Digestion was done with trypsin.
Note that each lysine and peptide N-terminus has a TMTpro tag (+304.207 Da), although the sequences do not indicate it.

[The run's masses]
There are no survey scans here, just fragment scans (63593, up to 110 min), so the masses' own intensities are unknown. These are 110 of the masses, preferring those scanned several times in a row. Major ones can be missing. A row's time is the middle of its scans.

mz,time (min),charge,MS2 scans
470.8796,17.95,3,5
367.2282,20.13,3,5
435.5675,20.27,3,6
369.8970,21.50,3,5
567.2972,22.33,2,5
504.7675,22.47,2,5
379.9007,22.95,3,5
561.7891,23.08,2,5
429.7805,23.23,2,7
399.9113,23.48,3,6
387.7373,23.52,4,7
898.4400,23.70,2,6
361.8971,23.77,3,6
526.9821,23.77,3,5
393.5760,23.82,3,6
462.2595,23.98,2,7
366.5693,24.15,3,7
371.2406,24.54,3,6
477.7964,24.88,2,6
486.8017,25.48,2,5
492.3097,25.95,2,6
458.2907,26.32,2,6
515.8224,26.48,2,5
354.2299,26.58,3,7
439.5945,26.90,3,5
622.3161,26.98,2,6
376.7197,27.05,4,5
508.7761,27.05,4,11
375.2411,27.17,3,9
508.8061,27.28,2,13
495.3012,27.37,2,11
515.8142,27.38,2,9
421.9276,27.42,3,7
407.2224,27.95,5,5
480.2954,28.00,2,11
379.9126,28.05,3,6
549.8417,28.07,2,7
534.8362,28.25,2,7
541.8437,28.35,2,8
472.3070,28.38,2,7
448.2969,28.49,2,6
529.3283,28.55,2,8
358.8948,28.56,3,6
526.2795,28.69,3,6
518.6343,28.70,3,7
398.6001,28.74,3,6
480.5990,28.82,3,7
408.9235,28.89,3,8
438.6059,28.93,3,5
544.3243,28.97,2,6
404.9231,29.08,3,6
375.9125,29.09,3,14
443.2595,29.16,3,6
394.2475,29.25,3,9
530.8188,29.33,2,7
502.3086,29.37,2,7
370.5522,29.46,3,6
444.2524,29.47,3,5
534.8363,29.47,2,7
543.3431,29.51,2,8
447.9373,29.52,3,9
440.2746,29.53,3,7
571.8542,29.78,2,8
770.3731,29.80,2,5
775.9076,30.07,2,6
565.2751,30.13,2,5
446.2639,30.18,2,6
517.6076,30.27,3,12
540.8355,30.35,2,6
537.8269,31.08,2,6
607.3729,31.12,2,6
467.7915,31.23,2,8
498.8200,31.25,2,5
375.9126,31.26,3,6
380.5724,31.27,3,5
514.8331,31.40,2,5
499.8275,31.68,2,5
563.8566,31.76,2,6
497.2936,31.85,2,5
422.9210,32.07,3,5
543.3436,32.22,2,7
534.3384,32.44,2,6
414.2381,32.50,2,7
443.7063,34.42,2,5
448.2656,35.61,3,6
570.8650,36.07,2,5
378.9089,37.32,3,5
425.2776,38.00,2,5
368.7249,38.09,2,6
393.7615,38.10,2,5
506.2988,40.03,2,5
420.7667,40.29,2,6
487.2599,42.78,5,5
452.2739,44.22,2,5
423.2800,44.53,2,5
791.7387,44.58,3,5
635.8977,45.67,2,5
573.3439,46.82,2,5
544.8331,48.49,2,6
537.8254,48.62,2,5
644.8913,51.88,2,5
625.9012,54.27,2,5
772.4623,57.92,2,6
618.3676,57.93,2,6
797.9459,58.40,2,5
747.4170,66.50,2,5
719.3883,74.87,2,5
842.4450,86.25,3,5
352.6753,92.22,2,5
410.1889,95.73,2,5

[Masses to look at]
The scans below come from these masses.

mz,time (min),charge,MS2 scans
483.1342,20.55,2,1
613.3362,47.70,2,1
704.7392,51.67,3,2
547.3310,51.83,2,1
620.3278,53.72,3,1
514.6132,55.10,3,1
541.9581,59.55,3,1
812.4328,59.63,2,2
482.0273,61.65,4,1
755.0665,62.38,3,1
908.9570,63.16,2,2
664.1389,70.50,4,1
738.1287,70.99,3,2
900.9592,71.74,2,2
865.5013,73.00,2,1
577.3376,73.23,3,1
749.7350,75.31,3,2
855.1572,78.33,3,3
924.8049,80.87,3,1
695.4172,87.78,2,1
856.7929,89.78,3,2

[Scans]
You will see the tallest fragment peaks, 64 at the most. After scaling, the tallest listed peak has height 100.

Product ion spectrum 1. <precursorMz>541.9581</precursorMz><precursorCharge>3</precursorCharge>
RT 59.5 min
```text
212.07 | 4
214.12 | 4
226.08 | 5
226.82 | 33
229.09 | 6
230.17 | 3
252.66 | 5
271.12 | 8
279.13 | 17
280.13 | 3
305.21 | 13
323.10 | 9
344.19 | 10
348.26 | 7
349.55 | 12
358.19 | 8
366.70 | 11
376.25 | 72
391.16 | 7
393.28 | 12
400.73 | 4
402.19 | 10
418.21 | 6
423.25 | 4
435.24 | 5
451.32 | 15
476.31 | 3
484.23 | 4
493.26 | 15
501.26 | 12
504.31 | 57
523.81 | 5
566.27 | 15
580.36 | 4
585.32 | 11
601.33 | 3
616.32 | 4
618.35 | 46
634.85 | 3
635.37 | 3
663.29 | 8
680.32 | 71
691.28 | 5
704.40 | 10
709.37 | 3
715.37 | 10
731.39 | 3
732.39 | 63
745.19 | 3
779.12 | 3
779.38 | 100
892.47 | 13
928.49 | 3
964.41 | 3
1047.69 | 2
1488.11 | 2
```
What it could be: {"AQNNIVNMRPY": 0.99}
Fragment ions: 779.38 = y6, 376.25 = b1, 680.32 = y5, 732.39 = b4, 504.31 = b2, 618.35 = b3, 279.13 = y2, 566.27 = y4, 892.47 = y7, 305.21 = cleaved tag, 501.26 = VNMR internal, 704.40 = a4, 402.19 = NMR internal, 715.37 = b4-NH3, 663.29 = y5-NH3, 348.26 = a1, 229.09 = NN internal, 418.21 = y3-NH3, 435.24 = y3, 214.12 = VN internal, 601.33 = b3-NH3, 476.31 = a2

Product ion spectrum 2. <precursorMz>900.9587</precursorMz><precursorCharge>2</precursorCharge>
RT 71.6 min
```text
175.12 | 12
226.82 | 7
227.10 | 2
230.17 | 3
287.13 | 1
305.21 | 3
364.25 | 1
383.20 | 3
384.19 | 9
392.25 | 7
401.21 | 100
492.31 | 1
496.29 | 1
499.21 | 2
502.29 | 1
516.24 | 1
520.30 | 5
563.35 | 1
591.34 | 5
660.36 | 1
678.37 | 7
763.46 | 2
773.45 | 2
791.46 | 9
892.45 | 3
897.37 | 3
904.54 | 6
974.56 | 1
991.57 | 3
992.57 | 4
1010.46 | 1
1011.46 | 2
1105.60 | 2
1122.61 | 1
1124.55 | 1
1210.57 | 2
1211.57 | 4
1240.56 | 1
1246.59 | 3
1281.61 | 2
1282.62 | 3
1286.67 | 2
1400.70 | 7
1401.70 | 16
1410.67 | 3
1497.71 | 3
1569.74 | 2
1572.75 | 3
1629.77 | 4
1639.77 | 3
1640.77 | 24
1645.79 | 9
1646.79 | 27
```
What it could be: {"SQASLLSMYDPER": 0.99}
Fragment ions: 401.21 = y3, 175.12 = y1, 791.46 = b5, 384.19 = y3-NH3, 678.37 = b4, 392.25 = b1, 1400.70 = b10, 904.54 = b6, 520.30 = b2, 591.34 = b3, 992.57 = b7 iso1, 892.45 = p-NH3++, 991.57 = b7, 383.20 = y3-H2O, 897.37 = y7, 305.21 = cleaved tag, 773.45 = b5-H2O, 1210.57 = y10, 763.46 = a5, 499.21 = y4-NH3, 227.10 = PE internal, 1281.61 = y11, 492.31 = a2, 660.36 = b4-H2O, 563.35 = a3, 1010.46 = y8, 364.25 = a1, 287.13 = y2-NH3, 516.24 = y4, 1122.61 = b8, 502.29 = b2-H2O

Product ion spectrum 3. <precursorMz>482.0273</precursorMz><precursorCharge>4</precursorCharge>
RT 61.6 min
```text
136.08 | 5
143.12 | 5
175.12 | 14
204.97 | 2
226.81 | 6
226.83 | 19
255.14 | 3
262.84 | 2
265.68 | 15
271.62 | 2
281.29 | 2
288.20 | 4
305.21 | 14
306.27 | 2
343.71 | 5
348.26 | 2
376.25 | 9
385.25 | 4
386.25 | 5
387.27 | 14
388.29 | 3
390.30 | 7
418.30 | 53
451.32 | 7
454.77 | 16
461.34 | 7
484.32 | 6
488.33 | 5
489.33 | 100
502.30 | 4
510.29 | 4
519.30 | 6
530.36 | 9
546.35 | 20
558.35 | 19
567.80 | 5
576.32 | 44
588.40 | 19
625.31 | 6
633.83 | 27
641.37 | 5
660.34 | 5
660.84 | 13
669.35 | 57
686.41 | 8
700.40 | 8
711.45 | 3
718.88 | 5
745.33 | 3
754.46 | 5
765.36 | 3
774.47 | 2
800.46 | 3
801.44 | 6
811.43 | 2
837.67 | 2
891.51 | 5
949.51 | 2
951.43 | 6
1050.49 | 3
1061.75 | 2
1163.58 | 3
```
What it could be: {"LAVADNEHLRDVLR": 0.99}
Fragment ions: 489.33 = b2, 669.35 = y11++, 418.30 = b1, 576.32 = y9++, 633.83 = y10++, 588.40 = b3, 454.77 = y7++, 175.12 = y1, 387.27 = y3, 305.21 = cleaved tag, 660.84 = y11-NH3++, 461.34 = a2, 390.30 = a1, 625.31 = y10-NH3++, 519.30 = y8++, 660.34 = y11-H2O++, 718.88 = y12++, 386.25 = y6++, 754.46 = y6-NH3, 567.80 = y9-NH3++, 641.37 = y5-NH3, 891.51 = y7-NH3, 510.29 = y8-H2O++, 502.30 = y4, 774.47 = b5

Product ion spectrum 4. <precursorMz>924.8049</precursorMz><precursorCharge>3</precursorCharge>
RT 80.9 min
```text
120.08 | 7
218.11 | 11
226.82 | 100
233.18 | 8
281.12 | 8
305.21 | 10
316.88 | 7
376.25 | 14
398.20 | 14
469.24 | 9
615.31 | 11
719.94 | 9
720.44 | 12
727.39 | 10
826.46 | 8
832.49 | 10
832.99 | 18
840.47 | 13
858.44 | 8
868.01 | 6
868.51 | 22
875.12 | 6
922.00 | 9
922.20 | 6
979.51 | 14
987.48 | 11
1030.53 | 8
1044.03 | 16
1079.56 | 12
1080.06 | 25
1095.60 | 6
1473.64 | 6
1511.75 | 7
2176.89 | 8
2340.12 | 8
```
What it could be: {"ASYTMEFLKYDEAPSNVAQ": 0.99}
Fragment ions: 1080.06 = b13++ iso1, 1044.03 = b12++, 376.25 = b1, 398.20 = PSNV internal, 979.51 = b11++, 840.47 = b9++, 1079.56 = b13++, 615.31 = y6, 218.11 = y2, 987.48 = b6, 305.21 = cleaved tag, 727.39 = b4, 469.24 = PSNVA internal, 922.00 = b10++, 858.44 = b5, 120.08 = imm(F)

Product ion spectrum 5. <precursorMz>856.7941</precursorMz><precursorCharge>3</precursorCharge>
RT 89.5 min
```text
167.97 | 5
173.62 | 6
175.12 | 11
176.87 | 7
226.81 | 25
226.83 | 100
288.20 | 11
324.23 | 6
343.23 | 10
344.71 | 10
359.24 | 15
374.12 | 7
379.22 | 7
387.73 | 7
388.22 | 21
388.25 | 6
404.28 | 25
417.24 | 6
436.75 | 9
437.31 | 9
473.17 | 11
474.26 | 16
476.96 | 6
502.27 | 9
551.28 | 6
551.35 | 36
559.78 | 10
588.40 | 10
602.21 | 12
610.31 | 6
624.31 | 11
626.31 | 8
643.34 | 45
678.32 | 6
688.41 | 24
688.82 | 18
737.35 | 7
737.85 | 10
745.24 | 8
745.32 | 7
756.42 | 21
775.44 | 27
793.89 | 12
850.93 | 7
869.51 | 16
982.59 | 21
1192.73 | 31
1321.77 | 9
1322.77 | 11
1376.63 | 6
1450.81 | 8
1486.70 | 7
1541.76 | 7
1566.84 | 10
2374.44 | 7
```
What it could be: {"VFHSPMN[Deamidated]EEPLLLIPEELR": 0.99}
Fragment ions: 643.34 = y5, 551.35 = b2, 1192.73 = y10, 775.44 = b4, 404.28 = b1, 688.41 = b3, 756.42 = y6, 982.59 = y8, 388.22 = b4++, 688.82 = b9++, 869.51 = y7, 793.89 = b11++, 602.21 = PMN[Deamidated]EE internal, 175.12 = y1, 1322.77 = y11 iso1, 288.20 = y2, 473.17 = PMN[Deamidated]E internal, 624.31 = b8++, 344.71 = b3++, 559.78 = b7++, 737.85 = b10++ iso1, 502.27 = b6++, 437.31 = PLLL internal, 436.75 = b5++, 1321.77 = y11, 626.31 = y5-NH3, 1450.81 = y12, 379.22 = b4-H2O++, 737.35 = b10++, 374.12 = N[Deamidated]EE internal, 1376.63 = b9, 324.23 = PLL internal, 417.24 = y3

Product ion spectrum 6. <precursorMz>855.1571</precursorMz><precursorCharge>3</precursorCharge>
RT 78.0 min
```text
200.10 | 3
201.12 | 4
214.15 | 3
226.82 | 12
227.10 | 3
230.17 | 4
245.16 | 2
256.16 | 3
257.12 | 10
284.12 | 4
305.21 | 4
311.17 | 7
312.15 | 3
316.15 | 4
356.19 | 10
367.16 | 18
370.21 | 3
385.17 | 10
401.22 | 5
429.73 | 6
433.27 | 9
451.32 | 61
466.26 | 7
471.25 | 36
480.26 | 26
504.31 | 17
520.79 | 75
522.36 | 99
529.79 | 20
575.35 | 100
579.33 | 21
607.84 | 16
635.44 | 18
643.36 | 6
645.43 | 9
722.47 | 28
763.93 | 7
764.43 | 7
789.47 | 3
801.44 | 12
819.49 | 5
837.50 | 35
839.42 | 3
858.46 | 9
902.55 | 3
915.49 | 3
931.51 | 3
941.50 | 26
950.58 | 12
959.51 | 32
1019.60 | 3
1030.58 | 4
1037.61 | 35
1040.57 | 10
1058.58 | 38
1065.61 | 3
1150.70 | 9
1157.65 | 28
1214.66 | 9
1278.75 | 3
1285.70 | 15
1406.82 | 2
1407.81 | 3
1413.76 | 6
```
What it could be: {"QAAPEGTVVGAQISIDSLAK": 0.99}
Fragment ions: 575.35 = b3, 522.36 = y2, 451.32 = y1, 1058.58 = b8, 837.50 = y5, 1037.61 = y7, 959.51 = b7, 722.47 = y4, 1157.65 = b9, 941.50 = b7-H2O, 635.44 = y3, 504.31 = b2, 1285.70 = b11, 950.58 = y6, 801.44 = b5, 257.12 = GAQ internal, 385.17 = PEGT internal, 356.19 = VGAQ internal, 1040.57 = b8-H2O, 858.46 = b6, 1150.70 = y8, 433.27 = b1, 1214.66 = b10, 1413.76 = b12, 819.49 = y5-H2O, 305.21 = cleaved tag, 284.12 = PEG internal, 1030.58 = y18++, 201.12 = TV internal, 316.15 = SID internal, 200.10 = AQ internal, 1019.60 = y7-H2O, 370.21 = GAQI internal, 1278.75 = y9, 931.51 = a7, 256.16 = VVG internal, 227.10 = PE internal, 1406.82 = y11

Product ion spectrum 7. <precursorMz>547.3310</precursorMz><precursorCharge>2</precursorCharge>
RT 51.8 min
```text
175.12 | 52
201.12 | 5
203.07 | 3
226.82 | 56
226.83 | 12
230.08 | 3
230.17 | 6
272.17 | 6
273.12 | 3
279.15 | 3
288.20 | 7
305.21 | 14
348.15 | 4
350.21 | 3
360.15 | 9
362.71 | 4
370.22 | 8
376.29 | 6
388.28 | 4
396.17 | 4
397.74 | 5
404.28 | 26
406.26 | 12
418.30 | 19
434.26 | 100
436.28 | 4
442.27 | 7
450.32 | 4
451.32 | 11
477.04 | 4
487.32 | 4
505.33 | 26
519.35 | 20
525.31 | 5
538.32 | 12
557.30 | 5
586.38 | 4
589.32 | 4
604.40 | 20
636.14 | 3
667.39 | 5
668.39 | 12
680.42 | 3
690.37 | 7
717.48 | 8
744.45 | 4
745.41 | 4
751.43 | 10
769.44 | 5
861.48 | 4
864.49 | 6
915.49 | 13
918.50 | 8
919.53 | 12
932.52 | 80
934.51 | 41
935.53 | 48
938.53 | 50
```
What it could be: {"VTVLSDR": 0.70}
Fragment ions: 175.12 = y1, 505.33 = b2, 404.28 = b1, 604.40 = b3, 305.21 = cleaved tag, 919.53 = b6, 538.32 = p-H2O++, 360.15 = y3-NH3, 717.48 = b4, 690.37 = y6, 376.29 = a1, 589.32 = y5, 586.38 = b3-H2O, 487.32 = b2-H2O, 273.12 = y2-NH3

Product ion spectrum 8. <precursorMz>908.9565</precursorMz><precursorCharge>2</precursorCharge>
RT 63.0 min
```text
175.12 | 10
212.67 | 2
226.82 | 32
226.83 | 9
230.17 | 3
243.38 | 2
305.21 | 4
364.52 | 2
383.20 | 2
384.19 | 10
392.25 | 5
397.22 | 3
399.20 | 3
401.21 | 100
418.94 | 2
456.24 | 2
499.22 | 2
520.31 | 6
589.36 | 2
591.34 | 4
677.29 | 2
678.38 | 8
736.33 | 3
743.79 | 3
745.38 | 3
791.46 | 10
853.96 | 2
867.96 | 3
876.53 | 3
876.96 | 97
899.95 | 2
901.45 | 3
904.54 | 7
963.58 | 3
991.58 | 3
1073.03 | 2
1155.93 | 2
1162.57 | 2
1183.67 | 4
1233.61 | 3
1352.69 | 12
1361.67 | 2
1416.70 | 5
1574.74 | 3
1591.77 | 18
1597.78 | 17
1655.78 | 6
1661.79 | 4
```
Against scan 2, the neutral mass is about 16.00 Da heavier. The peaks in common include that scan's b2, b3, b4, b5, b6, b7, y1 and y3. Shifted by that mass: that scan's b10 to 1416.70.
What it could be: {"SQASLLSM[Oxidation]YDPER": 0.99}
Fragment ions: 401.21 = y3, 876.96 = p-CH4SO++, 791.46 = b5, 175.12 = y1, 384.19 = y3-NH3, 678.38 = b4, 904.54 = b6, 520.31 = b2, 392.25 = b1, 1416.70 = b10, 591.34 = b3, 305.21 = cleaved tag, 991.58 = b7, 963.58 = a7, 1233.61 = y11-CH4SO, 1361.67 = y12-CH4SO, 383.20 = y3-H2O, 899.95 = p-H2O++, 1162.57 = y10-CH4SO, 499.22 = y4-NH3

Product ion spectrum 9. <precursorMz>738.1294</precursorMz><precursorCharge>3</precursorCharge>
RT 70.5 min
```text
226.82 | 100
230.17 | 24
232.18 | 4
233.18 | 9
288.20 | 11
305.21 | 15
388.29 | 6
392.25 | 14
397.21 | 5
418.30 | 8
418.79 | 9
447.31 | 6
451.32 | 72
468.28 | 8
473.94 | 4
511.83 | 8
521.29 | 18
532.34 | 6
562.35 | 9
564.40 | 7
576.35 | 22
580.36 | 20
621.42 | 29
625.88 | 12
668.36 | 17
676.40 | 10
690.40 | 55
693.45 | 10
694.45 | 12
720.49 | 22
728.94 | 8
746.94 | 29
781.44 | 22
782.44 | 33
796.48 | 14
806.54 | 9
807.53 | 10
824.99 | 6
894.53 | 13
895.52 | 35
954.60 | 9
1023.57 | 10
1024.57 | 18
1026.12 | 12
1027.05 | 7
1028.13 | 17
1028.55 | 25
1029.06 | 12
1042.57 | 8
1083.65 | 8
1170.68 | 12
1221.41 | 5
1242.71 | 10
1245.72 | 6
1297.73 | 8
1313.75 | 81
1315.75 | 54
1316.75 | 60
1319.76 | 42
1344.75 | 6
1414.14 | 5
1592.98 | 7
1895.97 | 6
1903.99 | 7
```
What it could be: {"KVGEEVEIVGIK": 0.99}
Fragment ions: 451.32 = y1, 690.40 = b7++, 1319.76 = y9, 746.94 = b8++, 621.42 = y3, 720.49 = y4, 576.35 = b5++, 305.21 = cleaved tag, 796.48 = b9++, 625.88 = b6++, 418.79 = b2++, 511.83 = b4++, 564.40 = y2, 824.99 = b10++, 447.31 = b3++

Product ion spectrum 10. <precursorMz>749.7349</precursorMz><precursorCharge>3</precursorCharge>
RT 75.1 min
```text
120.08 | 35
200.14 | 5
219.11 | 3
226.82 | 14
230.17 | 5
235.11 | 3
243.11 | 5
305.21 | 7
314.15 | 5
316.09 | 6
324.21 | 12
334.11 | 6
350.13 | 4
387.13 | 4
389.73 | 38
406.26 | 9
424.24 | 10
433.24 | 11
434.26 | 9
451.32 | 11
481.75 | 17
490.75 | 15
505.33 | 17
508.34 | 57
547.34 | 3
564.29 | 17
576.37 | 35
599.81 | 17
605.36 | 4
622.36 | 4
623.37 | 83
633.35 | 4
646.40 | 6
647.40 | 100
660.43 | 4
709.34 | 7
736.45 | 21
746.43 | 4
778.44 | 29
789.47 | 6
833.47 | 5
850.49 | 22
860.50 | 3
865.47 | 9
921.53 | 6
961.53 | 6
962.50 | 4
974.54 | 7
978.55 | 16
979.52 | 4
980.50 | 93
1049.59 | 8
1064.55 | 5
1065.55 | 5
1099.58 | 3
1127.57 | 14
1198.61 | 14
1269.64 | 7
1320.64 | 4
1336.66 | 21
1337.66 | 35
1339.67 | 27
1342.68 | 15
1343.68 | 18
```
What it could be: {"TVAAMSDFAAGANIDGK": 0.99}
Fragment ions: 647.40 = b4, 980.50 = b7, 623.37 = y3, 508.34 = y2, 120.08 = imm(F), 576.37 = b3, 778.44 = b5, 850.49 = y5, 736.45 = y4, 505.33 = b2, 978.55 = y7, 1127.57 = b8, 1198.61 = b9, 451.32 = y1, 406.26 = b1, 865.47 = b6, 1049.59 = y8, 1269.64 = b10, 305.21 = cleaved tag, 961.53 = y7-NH3, 334.11 = MSD internal, 316.09 = MSD-H2O internal, 921.53 = y6, 243.11 = GAN internal, 833.47 = y5-NH3, 314.15 = AGAN internal, 605.36 = y3-H2O, 962.50 = b7-H2O, 350.13 = SDF internal, 219.11 = FA internal, 1099.58 = a8
Probably co-isolated: ELLEANWYR, 2+, precursor 749.40. Ions: 547.34 = b2, 660.43 = b3, 709.34 = y5, 789.47 = b4, 860.50 = b5, 974.54 = b6, 1064.55 = y8

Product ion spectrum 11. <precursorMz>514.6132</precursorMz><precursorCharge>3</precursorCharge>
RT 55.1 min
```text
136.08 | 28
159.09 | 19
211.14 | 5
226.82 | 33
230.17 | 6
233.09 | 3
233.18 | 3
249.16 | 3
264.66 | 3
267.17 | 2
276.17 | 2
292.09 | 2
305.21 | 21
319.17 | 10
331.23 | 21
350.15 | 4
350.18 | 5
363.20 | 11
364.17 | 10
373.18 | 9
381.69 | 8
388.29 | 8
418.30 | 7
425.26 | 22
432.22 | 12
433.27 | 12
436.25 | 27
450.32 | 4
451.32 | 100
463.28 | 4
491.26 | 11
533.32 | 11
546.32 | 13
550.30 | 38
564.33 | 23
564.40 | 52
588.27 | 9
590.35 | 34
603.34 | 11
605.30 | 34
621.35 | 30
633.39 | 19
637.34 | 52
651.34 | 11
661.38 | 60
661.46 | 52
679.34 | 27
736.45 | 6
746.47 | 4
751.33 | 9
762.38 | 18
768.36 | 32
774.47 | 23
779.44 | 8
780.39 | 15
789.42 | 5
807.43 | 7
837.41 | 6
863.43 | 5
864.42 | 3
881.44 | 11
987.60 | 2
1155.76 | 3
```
What it could be: {"LDGALYNQSTR": 0.99}
Fragment ions: 661.38 = b4, 590.35 = b3, 605.30 = y5, 768.36 = y6, 136.08 = imm(Y), 774.47 = b5, 305.21 = cleaved tag, 633.39 = a4, 533.32 = b2, 363.20 = y3, 491.26 = y4, 588.27 = y5-NH3, 751.33 = y6-NH3, 418.30 = b1, 863.43 = y7-H2O, 746.47 = a5, 864.42 = y7-NH3, 276.17 = y2

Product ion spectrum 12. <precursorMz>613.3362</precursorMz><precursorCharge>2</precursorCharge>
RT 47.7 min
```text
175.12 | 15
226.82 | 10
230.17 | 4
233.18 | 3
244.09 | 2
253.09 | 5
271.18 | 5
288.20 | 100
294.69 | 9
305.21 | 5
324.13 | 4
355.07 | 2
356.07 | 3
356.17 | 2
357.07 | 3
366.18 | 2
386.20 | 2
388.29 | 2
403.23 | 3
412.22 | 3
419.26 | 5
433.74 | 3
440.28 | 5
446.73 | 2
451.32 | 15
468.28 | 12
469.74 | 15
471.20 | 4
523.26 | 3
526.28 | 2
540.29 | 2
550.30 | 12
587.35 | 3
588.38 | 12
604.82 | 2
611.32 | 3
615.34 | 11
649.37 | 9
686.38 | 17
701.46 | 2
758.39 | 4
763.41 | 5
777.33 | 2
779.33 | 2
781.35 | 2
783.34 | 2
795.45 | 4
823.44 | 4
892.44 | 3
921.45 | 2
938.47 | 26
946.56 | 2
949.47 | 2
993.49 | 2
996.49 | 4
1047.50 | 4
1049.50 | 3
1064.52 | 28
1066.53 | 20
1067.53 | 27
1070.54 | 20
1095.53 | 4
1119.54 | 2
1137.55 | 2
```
What it could be: {"YFAHDIR": 0.99}
Fragment ions: 288.20 = y2, 938.47 = b5, 686.38 = b3, 469.74 = b5++, 175.12 = y1, 468.28 = b1, 615.34 = b2, 440.28 = a1, 305.21 = cleaved tag, 271.18 = y2-NH3, 253.09 = HD internal, 823.44 = b4, 758.39 = y6, 324.13 = AHD internal, 471.20 = FAHD internal, 795.45 = a4, 523.26 = y4-NH3, 587.35 = a2, 403.23 = y3, 412.22 = b4++, 611.32 = y5, 604.82 = p-NH3++, 386.20 = y3-NH3, 540.29 = y4, 356.17 = FAH internal, 366.18 = HDI internal, 526.28 = b6++

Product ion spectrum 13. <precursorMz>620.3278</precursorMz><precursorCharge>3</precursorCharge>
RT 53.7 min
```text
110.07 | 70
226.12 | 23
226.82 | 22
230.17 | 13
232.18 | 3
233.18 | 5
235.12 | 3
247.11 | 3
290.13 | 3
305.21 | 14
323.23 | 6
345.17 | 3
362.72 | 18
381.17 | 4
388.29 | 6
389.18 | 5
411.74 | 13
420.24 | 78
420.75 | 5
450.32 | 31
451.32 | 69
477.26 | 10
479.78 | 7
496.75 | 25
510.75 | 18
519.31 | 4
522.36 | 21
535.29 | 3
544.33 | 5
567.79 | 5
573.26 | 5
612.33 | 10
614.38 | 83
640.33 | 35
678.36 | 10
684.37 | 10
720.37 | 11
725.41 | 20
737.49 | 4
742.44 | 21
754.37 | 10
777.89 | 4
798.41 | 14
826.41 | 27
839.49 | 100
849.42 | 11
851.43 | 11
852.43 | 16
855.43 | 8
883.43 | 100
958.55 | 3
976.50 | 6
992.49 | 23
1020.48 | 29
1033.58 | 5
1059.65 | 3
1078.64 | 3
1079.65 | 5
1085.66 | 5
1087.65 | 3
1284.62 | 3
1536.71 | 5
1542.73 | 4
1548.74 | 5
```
What it could be: {"N[Deamidated]GYWGHPQYK": 0.99}
Fragment ions: 883.43 = b5, 839.49 = y4, 614.38 = y2, 420.24 = b1, 110.07 = imm(H), 451.32 = y1, 640.33 = b3, 1020.48 = b6, 826.41 = b4, 226.12 = PQ internal, 992.49 = a6, 742.44 = y3, 725.41 = y3-NH3, 510.75 = b6++, 798.41 = a4, 305.21 = cleaved tag, 411.74 = y4-NH3++, 720.37 = y9++, 612.33 = a3, 477.26 = b2, 855.43 = a5, 389.18 = PQY internal, 1033.58 = y6, 381.17 = WGH internal, 235.12 = HP internal

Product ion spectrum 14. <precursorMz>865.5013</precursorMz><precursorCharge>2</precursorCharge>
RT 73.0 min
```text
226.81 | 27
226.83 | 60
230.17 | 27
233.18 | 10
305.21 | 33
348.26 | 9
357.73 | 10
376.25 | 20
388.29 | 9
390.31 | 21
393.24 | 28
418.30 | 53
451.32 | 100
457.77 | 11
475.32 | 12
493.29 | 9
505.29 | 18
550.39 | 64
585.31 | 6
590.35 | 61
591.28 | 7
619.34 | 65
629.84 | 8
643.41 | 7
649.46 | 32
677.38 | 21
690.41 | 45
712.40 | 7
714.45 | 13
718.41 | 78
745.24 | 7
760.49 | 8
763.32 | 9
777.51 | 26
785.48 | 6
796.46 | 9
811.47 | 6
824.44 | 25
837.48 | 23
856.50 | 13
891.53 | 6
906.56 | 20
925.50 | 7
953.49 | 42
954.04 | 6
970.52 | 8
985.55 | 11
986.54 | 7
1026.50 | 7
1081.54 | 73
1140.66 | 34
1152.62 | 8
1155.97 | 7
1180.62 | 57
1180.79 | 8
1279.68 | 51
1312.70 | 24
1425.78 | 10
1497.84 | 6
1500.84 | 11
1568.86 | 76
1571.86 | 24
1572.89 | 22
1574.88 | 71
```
What it could be: {"LGDSFEQVVK": 0.99}
Fragment ions: 451.32 = y1, 1081.54 = b7, 619.34 = y8-H2O++, 550.39 = y2, 590.35 = b3, 1180.62 = b8, 418.30 = b1, 1279.68 = b9, 953.49 = b6, 1140.66 = y7, 305.21 = cleaved tag, 649.46 = y3, 777.51 = y4, 824.44 = b5, 1312.70 = y9, 390.31 = a1, 677.38 = b4, 906.56 = y5, 856.50 = p-H2O++, 475.32 = b2, 796.46 = a5, 1152.62 = a8, 760.49 = y4-NH3, 925.50 = a6

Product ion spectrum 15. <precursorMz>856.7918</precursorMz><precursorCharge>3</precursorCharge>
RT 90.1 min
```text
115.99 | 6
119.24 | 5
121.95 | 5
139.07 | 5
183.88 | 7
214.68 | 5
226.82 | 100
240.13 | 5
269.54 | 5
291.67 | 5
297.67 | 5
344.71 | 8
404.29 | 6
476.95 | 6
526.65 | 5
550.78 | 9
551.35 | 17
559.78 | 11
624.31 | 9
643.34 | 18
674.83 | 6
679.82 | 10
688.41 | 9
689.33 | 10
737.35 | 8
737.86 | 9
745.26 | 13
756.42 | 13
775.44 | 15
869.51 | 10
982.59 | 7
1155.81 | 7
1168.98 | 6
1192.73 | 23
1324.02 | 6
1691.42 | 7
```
The same precursor as scan 5. Recurring here: scan 5's b7++, b8++, b10++, y5, y6, y7, y8 and y10.
What it could be: {"VFHSPMN[Deamidated]EEPLLLIPEELR": 0.95}
Fragment ions: 1192.73 = y10, 643.34 = y5, 551.35 = b2, 775.44 = b4, 756.42 = y6, 559.78 = b7++, 679.82 = b9-H2O++, 869.51 = y7, 550.78 = b7-H2O++, 624.31 = b8++, 688.41 = b3, 737.86 = b10++ iso1, 344.71 = b3++, 737.35 = b10++, 982.59 = y8, 404.29 = b1

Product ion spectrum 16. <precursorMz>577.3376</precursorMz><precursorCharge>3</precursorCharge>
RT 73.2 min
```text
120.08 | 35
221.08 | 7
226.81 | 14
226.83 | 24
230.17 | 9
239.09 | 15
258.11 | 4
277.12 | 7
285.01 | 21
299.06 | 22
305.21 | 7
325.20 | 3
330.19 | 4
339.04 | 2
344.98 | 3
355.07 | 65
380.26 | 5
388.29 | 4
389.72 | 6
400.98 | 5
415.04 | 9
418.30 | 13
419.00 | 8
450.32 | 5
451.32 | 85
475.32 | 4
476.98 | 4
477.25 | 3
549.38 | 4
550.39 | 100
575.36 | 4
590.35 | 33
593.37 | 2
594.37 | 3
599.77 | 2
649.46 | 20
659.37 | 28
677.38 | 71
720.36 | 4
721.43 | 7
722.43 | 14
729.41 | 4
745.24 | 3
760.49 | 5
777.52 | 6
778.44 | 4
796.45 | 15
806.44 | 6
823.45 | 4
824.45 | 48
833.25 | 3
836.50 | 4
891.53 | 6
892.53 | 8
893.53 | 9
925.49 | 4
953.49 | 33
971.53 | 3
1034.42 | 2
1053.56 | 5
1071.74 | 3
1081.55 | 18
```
The same neutral mass as scan 14, at another charge and at about the same time. Recurring here: that scan's b4, b5, b6, b7, y1, y2, y3 and y4.
What it could be: {"LGDSFEQVVK": 0.99}
Fragment ions: 550.39 = y2, 451.32 = y1, 677.38 = b4, 824.45 = b5, 120.08 = imm(F), 953.49 = b6, 590.35 = b3, 659.37 = b4-H2O, 649.46 = y3, 1081.55 = b7, 796.45 = a5, 418.30 = b1, 277.12 = FE internal, 305.21 = cleaved tag, 806.44 = b5-H2O, 777.52 = y4, 760.49 = y4-NH3, 1053.56 = a7, 475.32 = b2, 258.11 = EQ internal, 925.49 = a6

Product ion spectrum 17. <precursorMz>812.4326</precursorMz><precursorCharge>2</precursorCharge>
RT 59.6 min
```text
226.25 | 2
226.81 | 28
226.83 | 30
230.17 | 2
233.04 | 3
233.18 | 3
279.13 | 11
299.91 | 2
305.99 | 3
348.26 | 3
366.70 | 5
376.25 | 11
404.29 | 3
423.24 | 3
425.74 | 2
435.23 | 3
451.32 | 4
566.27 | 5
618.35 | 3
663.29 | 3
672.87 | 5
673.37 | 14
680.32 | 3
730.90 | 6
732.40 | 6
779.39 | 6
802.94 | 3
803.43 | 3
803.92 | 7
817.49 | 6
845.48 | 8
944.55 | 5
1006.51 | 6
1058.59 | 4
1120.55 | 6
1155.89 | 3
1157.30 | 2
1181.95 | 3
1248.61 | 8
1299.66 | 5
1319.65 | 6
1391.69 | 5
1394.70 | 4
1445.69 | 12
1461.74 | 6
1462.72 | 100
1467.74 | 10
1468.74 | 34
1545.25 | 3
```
The same neutral mass as scan 1, in a different charge state and at about the same time. Recurring here: scan 1's b1, b3, b4, y2, y3, y4, y5 and y6.
What it could be: {"AQNNIVNMRPY": 0.99}
Fragment ions: 673.37 = b9++, 376.25 = b1, 279.13 = y2, 1248.61 = y10, 845.48 = b5, 803.92 = p-NH3++, 817.49 = a5, 1120.55 = y9, 1006.51 = y8, 779.39 = y6, 732.40 = b4, 944.55 = b6, 566.27 = y4, 1058.59 = b7, 348.26 = a1, 680.32 = y5, 803.43 = p-H2O++, 618.35 = b3, 435.23 = y3, 663.29 = y5-NH3

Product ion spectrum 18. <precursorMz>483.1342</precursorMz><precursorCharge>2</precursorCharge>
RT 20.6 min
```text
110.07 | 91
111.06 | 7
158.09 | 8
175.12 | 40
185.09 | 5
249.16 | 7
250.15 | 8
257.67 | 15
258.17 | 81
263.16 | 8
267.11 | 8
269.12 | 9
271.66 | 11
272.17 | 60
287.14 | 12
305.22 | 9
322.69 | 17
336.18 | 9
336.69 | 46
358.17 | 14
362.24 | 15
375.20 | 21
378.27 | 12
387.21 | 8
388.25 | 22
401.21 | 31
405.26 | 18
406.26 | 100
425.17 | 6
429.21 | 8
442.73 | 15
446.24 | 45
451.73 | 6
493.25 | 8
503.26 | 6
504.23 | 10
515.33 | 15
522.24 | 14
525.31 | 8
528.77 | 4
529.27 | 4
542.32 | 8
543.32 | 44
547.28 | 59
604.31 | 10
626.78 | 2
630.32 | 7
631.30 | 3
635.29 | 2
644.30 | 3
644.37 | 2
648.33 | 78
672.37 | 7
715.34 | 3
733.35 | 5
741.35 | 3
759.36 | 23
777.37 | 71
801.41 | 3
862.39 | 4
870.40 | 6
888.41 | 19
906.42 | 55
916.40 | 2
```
What it could be: no peptide assigned

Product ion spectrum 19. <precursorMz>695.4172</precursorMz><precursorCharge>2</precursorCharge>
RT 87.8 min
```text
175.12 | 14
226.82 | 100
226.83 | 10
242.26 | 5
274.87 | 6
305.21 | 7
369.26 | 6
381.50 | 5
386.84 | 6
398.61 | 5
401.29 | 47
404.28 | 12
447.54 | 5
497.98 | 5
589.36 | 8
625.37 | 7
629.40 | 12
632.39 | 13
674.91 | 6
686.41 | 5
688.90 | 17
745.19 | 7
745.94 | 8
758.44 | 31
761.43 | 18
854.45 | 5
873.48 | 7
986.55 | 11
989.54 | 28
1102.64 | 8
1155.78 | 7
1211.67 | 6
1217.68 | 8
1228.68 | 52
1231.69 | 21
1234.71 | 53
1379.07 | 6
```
What it could be: {"VLDQ[Deamidated]LDLLR": 0.99}
Fragment ions: 401.29 = y3, 758.44 = y6, 989.54 = b6, 761.43 = b4, 175.12 = y1, 632.39 = b3, 629.40 = y5, 404.28 = b1, 986.55 = y8, 1102.64 = b7, 873.48 = y7, 305.21 = cleaved tag, 686.41 = p-H2O++

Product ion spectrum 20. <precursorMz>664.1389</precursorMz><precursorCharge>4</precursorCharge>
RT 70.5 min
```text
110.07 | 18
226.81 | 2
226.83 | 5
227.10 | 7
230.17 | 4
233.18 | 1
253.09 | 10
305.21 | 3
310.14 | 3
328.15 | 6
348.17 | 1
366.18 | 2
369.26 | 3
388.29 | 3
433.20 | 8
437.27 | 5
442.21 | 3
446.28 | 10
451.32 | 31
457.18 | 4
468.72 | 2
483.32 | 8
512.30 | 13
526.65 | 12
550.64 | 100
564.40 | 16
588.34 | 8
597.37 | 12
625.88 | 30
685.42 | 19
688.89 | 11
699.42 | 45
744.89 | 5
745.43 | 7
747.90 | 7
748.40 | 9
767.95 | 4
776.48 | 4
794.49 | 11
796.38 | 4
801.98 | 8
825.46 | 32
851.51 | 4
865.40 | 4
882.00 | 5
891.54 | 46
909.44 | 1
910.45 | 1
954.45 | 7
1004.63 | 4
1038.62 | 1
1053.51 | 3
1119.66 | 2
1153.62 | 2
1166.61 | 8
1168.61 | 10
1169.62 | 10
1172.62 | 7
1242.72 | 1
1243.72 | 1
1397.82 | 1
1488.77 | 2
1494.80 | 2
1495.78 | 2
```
What it could be: {"KVEVEGFHDLPETLK": 0.99}
Fragment ions: 550.64 = b9+++, 891.54 = y5, 699.42 = b7++, 825.46 = b9++, 451.32 = y1, 625.88 = b6++, 110.07 = imm(H), 564.40 = y2, 512.30 = b8+++, 597.37 = b5++, 794.49 = y4, 446.28 = y5++, 253.09 = HD internal, 588.34 = b10+++, 483.32 = b3++, 227.10 = PE internal, 328.15 = PET internal, 882.00 = b10++, 437.27 = y5-H2O++, 767.95 = b8++, 776.48 = y4-H2O, 457.18 = GFHD internal, 1004.63 = y6, 305.21 = cleaved tag, 310.14 = PET-H2O internal, 369.26 = b1++, 1119.66 = y7, 366.18 = HDL internal, 1397.82 = b7

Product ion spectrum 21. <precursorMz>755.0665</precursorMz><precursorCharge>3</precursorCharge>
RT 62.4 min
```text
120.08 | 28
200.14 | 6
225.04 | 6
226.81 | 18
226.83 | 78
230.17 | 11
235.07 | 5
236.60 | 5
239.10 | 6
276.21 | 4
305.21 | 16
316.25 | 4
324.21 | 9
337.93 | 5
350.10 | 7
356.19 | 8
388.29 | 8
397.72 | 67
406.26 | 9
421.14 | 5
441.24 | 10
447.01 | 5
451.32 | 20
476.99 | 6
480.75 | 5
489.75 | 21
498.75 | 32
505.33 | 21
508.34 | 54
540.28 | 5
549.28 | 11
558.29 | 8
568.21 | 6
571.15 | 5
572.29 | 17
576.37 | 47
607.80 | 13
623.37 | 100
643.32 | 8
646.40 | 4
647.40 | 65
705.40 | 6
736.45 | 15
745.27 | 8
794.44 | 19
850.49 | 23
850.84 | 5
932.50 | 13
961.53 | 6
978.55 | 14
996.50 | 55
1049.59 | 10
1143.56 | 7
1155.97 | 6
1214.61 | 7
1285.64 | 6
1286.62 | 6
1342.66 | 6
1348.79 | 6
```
Relative to scan 10, this peptide measures about 15.99 Da heavier. Shared peaks include that scan's b4, y1, y2, y3, y4, y5, y7 and y8. Moved by the same mass: that scan's b5 to 794.44, b7 to 996.50, b8 to 1143.56, b9 to 1214.61, b10 to 1285.64.
What it could be: {"TVAAM[Oxidation]SDFAAGANIDGK": 0.99}
Fragment ions: 623.37 = y3, 647.40 = b4, 996.50 = b7, 508.34 = y2, 576.37 = b3, 120.08 = imm(F), 850.49 = y5, 505.33 = b2, 451.32 = y1, 794.44 = b5, 305.21 = cleaved tag, 736.45 = y4, 978.55 = y7, 932.50 = b7-CH4SO, 1049.59 = y8, 406.26 = b1, 356.19 = GANI internal, 1143.56 = b8, 1214.61 = b9, 350.10 = M[Oxidation]SD internal, 1342.66 = b11, 961.53 = y7-NH3, 1285.64 = b10, 421.14 = AM[Oxidation]SD internal, 235.07 = M[Oxidation]S internal

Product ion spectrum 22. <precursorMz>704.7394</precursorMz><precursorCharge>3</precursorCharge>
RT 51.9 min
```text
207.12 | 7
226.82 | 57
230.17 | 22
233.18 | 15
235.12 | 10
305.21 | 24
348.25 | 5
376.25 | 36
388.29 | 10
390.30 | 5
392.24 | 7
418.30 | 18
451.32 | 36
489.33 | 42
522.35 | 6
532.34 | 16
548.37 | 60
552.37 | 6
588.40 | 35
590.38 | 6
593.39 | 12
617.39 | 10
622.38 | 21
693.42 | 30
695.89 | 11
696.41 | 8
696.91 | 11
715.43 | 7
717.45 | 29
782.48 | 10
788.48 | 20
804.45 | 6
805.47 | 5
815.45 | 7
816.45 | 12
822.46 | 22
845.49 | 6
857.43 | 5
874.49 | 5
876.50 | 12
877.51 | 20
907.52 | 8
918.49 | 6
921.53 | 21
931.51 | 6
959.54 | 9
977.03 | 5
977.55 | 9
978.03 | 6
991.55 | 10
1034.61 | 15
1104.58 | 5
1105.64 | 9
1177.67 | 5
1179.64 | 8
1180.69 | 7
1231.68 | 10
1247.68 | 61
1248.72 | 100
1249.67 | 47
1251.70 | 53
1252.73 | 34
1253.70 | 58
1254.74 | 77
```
What it could be: {"LAQQEGQTGLPHPK": 0.99}
Fragment ions: 548.37 = y2, 489.33 = b2, 451.32 = y1, 305.21 = cleaved tag, 418.30 = b1, 617.39 = b3, 782.48 = y4, 931.51 = b6, 874.49 = b5, 390.30 = a1
Probably co-isolated: ALVEAGNK, 2+, precursor 705.43. Ions: 588.40 = b3, 622.38 = y3, 693.42 = y4, 717.45 = b4, 788.48 = b5, 822.46 = y5, 921.53 = y6, 959.54 = b7, 1034.61 = y7

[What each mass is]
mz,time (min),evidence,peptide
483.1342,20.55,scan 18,unknown
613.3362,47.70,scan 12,YFAHDIR
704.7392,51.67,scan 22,LAQQEGQTGLPHPK
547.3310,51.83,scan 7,VTVLSDR (uncertain)
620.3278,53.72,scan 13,N[Deamidated]GYWGHPQYK
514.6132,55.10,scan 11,LDGALYNQSTR
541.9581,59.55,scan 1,AQNNIVNMRPY
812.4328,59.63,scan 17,AQNNIVNMRPY
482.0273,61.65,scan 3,LAVADNEHLRDVLR
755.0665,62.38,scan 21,TVAAM[Oxidation]SDFAAGANIDGK
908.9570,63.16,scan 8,SQASLLSM[Oxidation]YDPER
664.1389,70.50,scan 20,KVEVEGFHDLPETLK
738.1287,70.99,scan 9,KVGEEVEIVGIK
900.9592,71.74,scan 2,SQASLLSMYDPER
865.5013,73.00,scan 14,LGDSFEQVVK
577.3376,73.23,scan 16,LGDSFEQVVK
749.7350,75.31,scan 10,TVAAMSDFAAGANIDGK
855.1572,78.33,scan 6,QAAPEGTVVGAQISIDSLAK
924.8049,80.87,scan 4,ASYTMEFLKYDEAPSNVAQ
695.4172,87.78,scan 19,VLDQ[Deamidated]LDLLR
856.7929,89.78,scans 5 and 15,VFHSPMN[Deamidated]EEPLLLIPEELR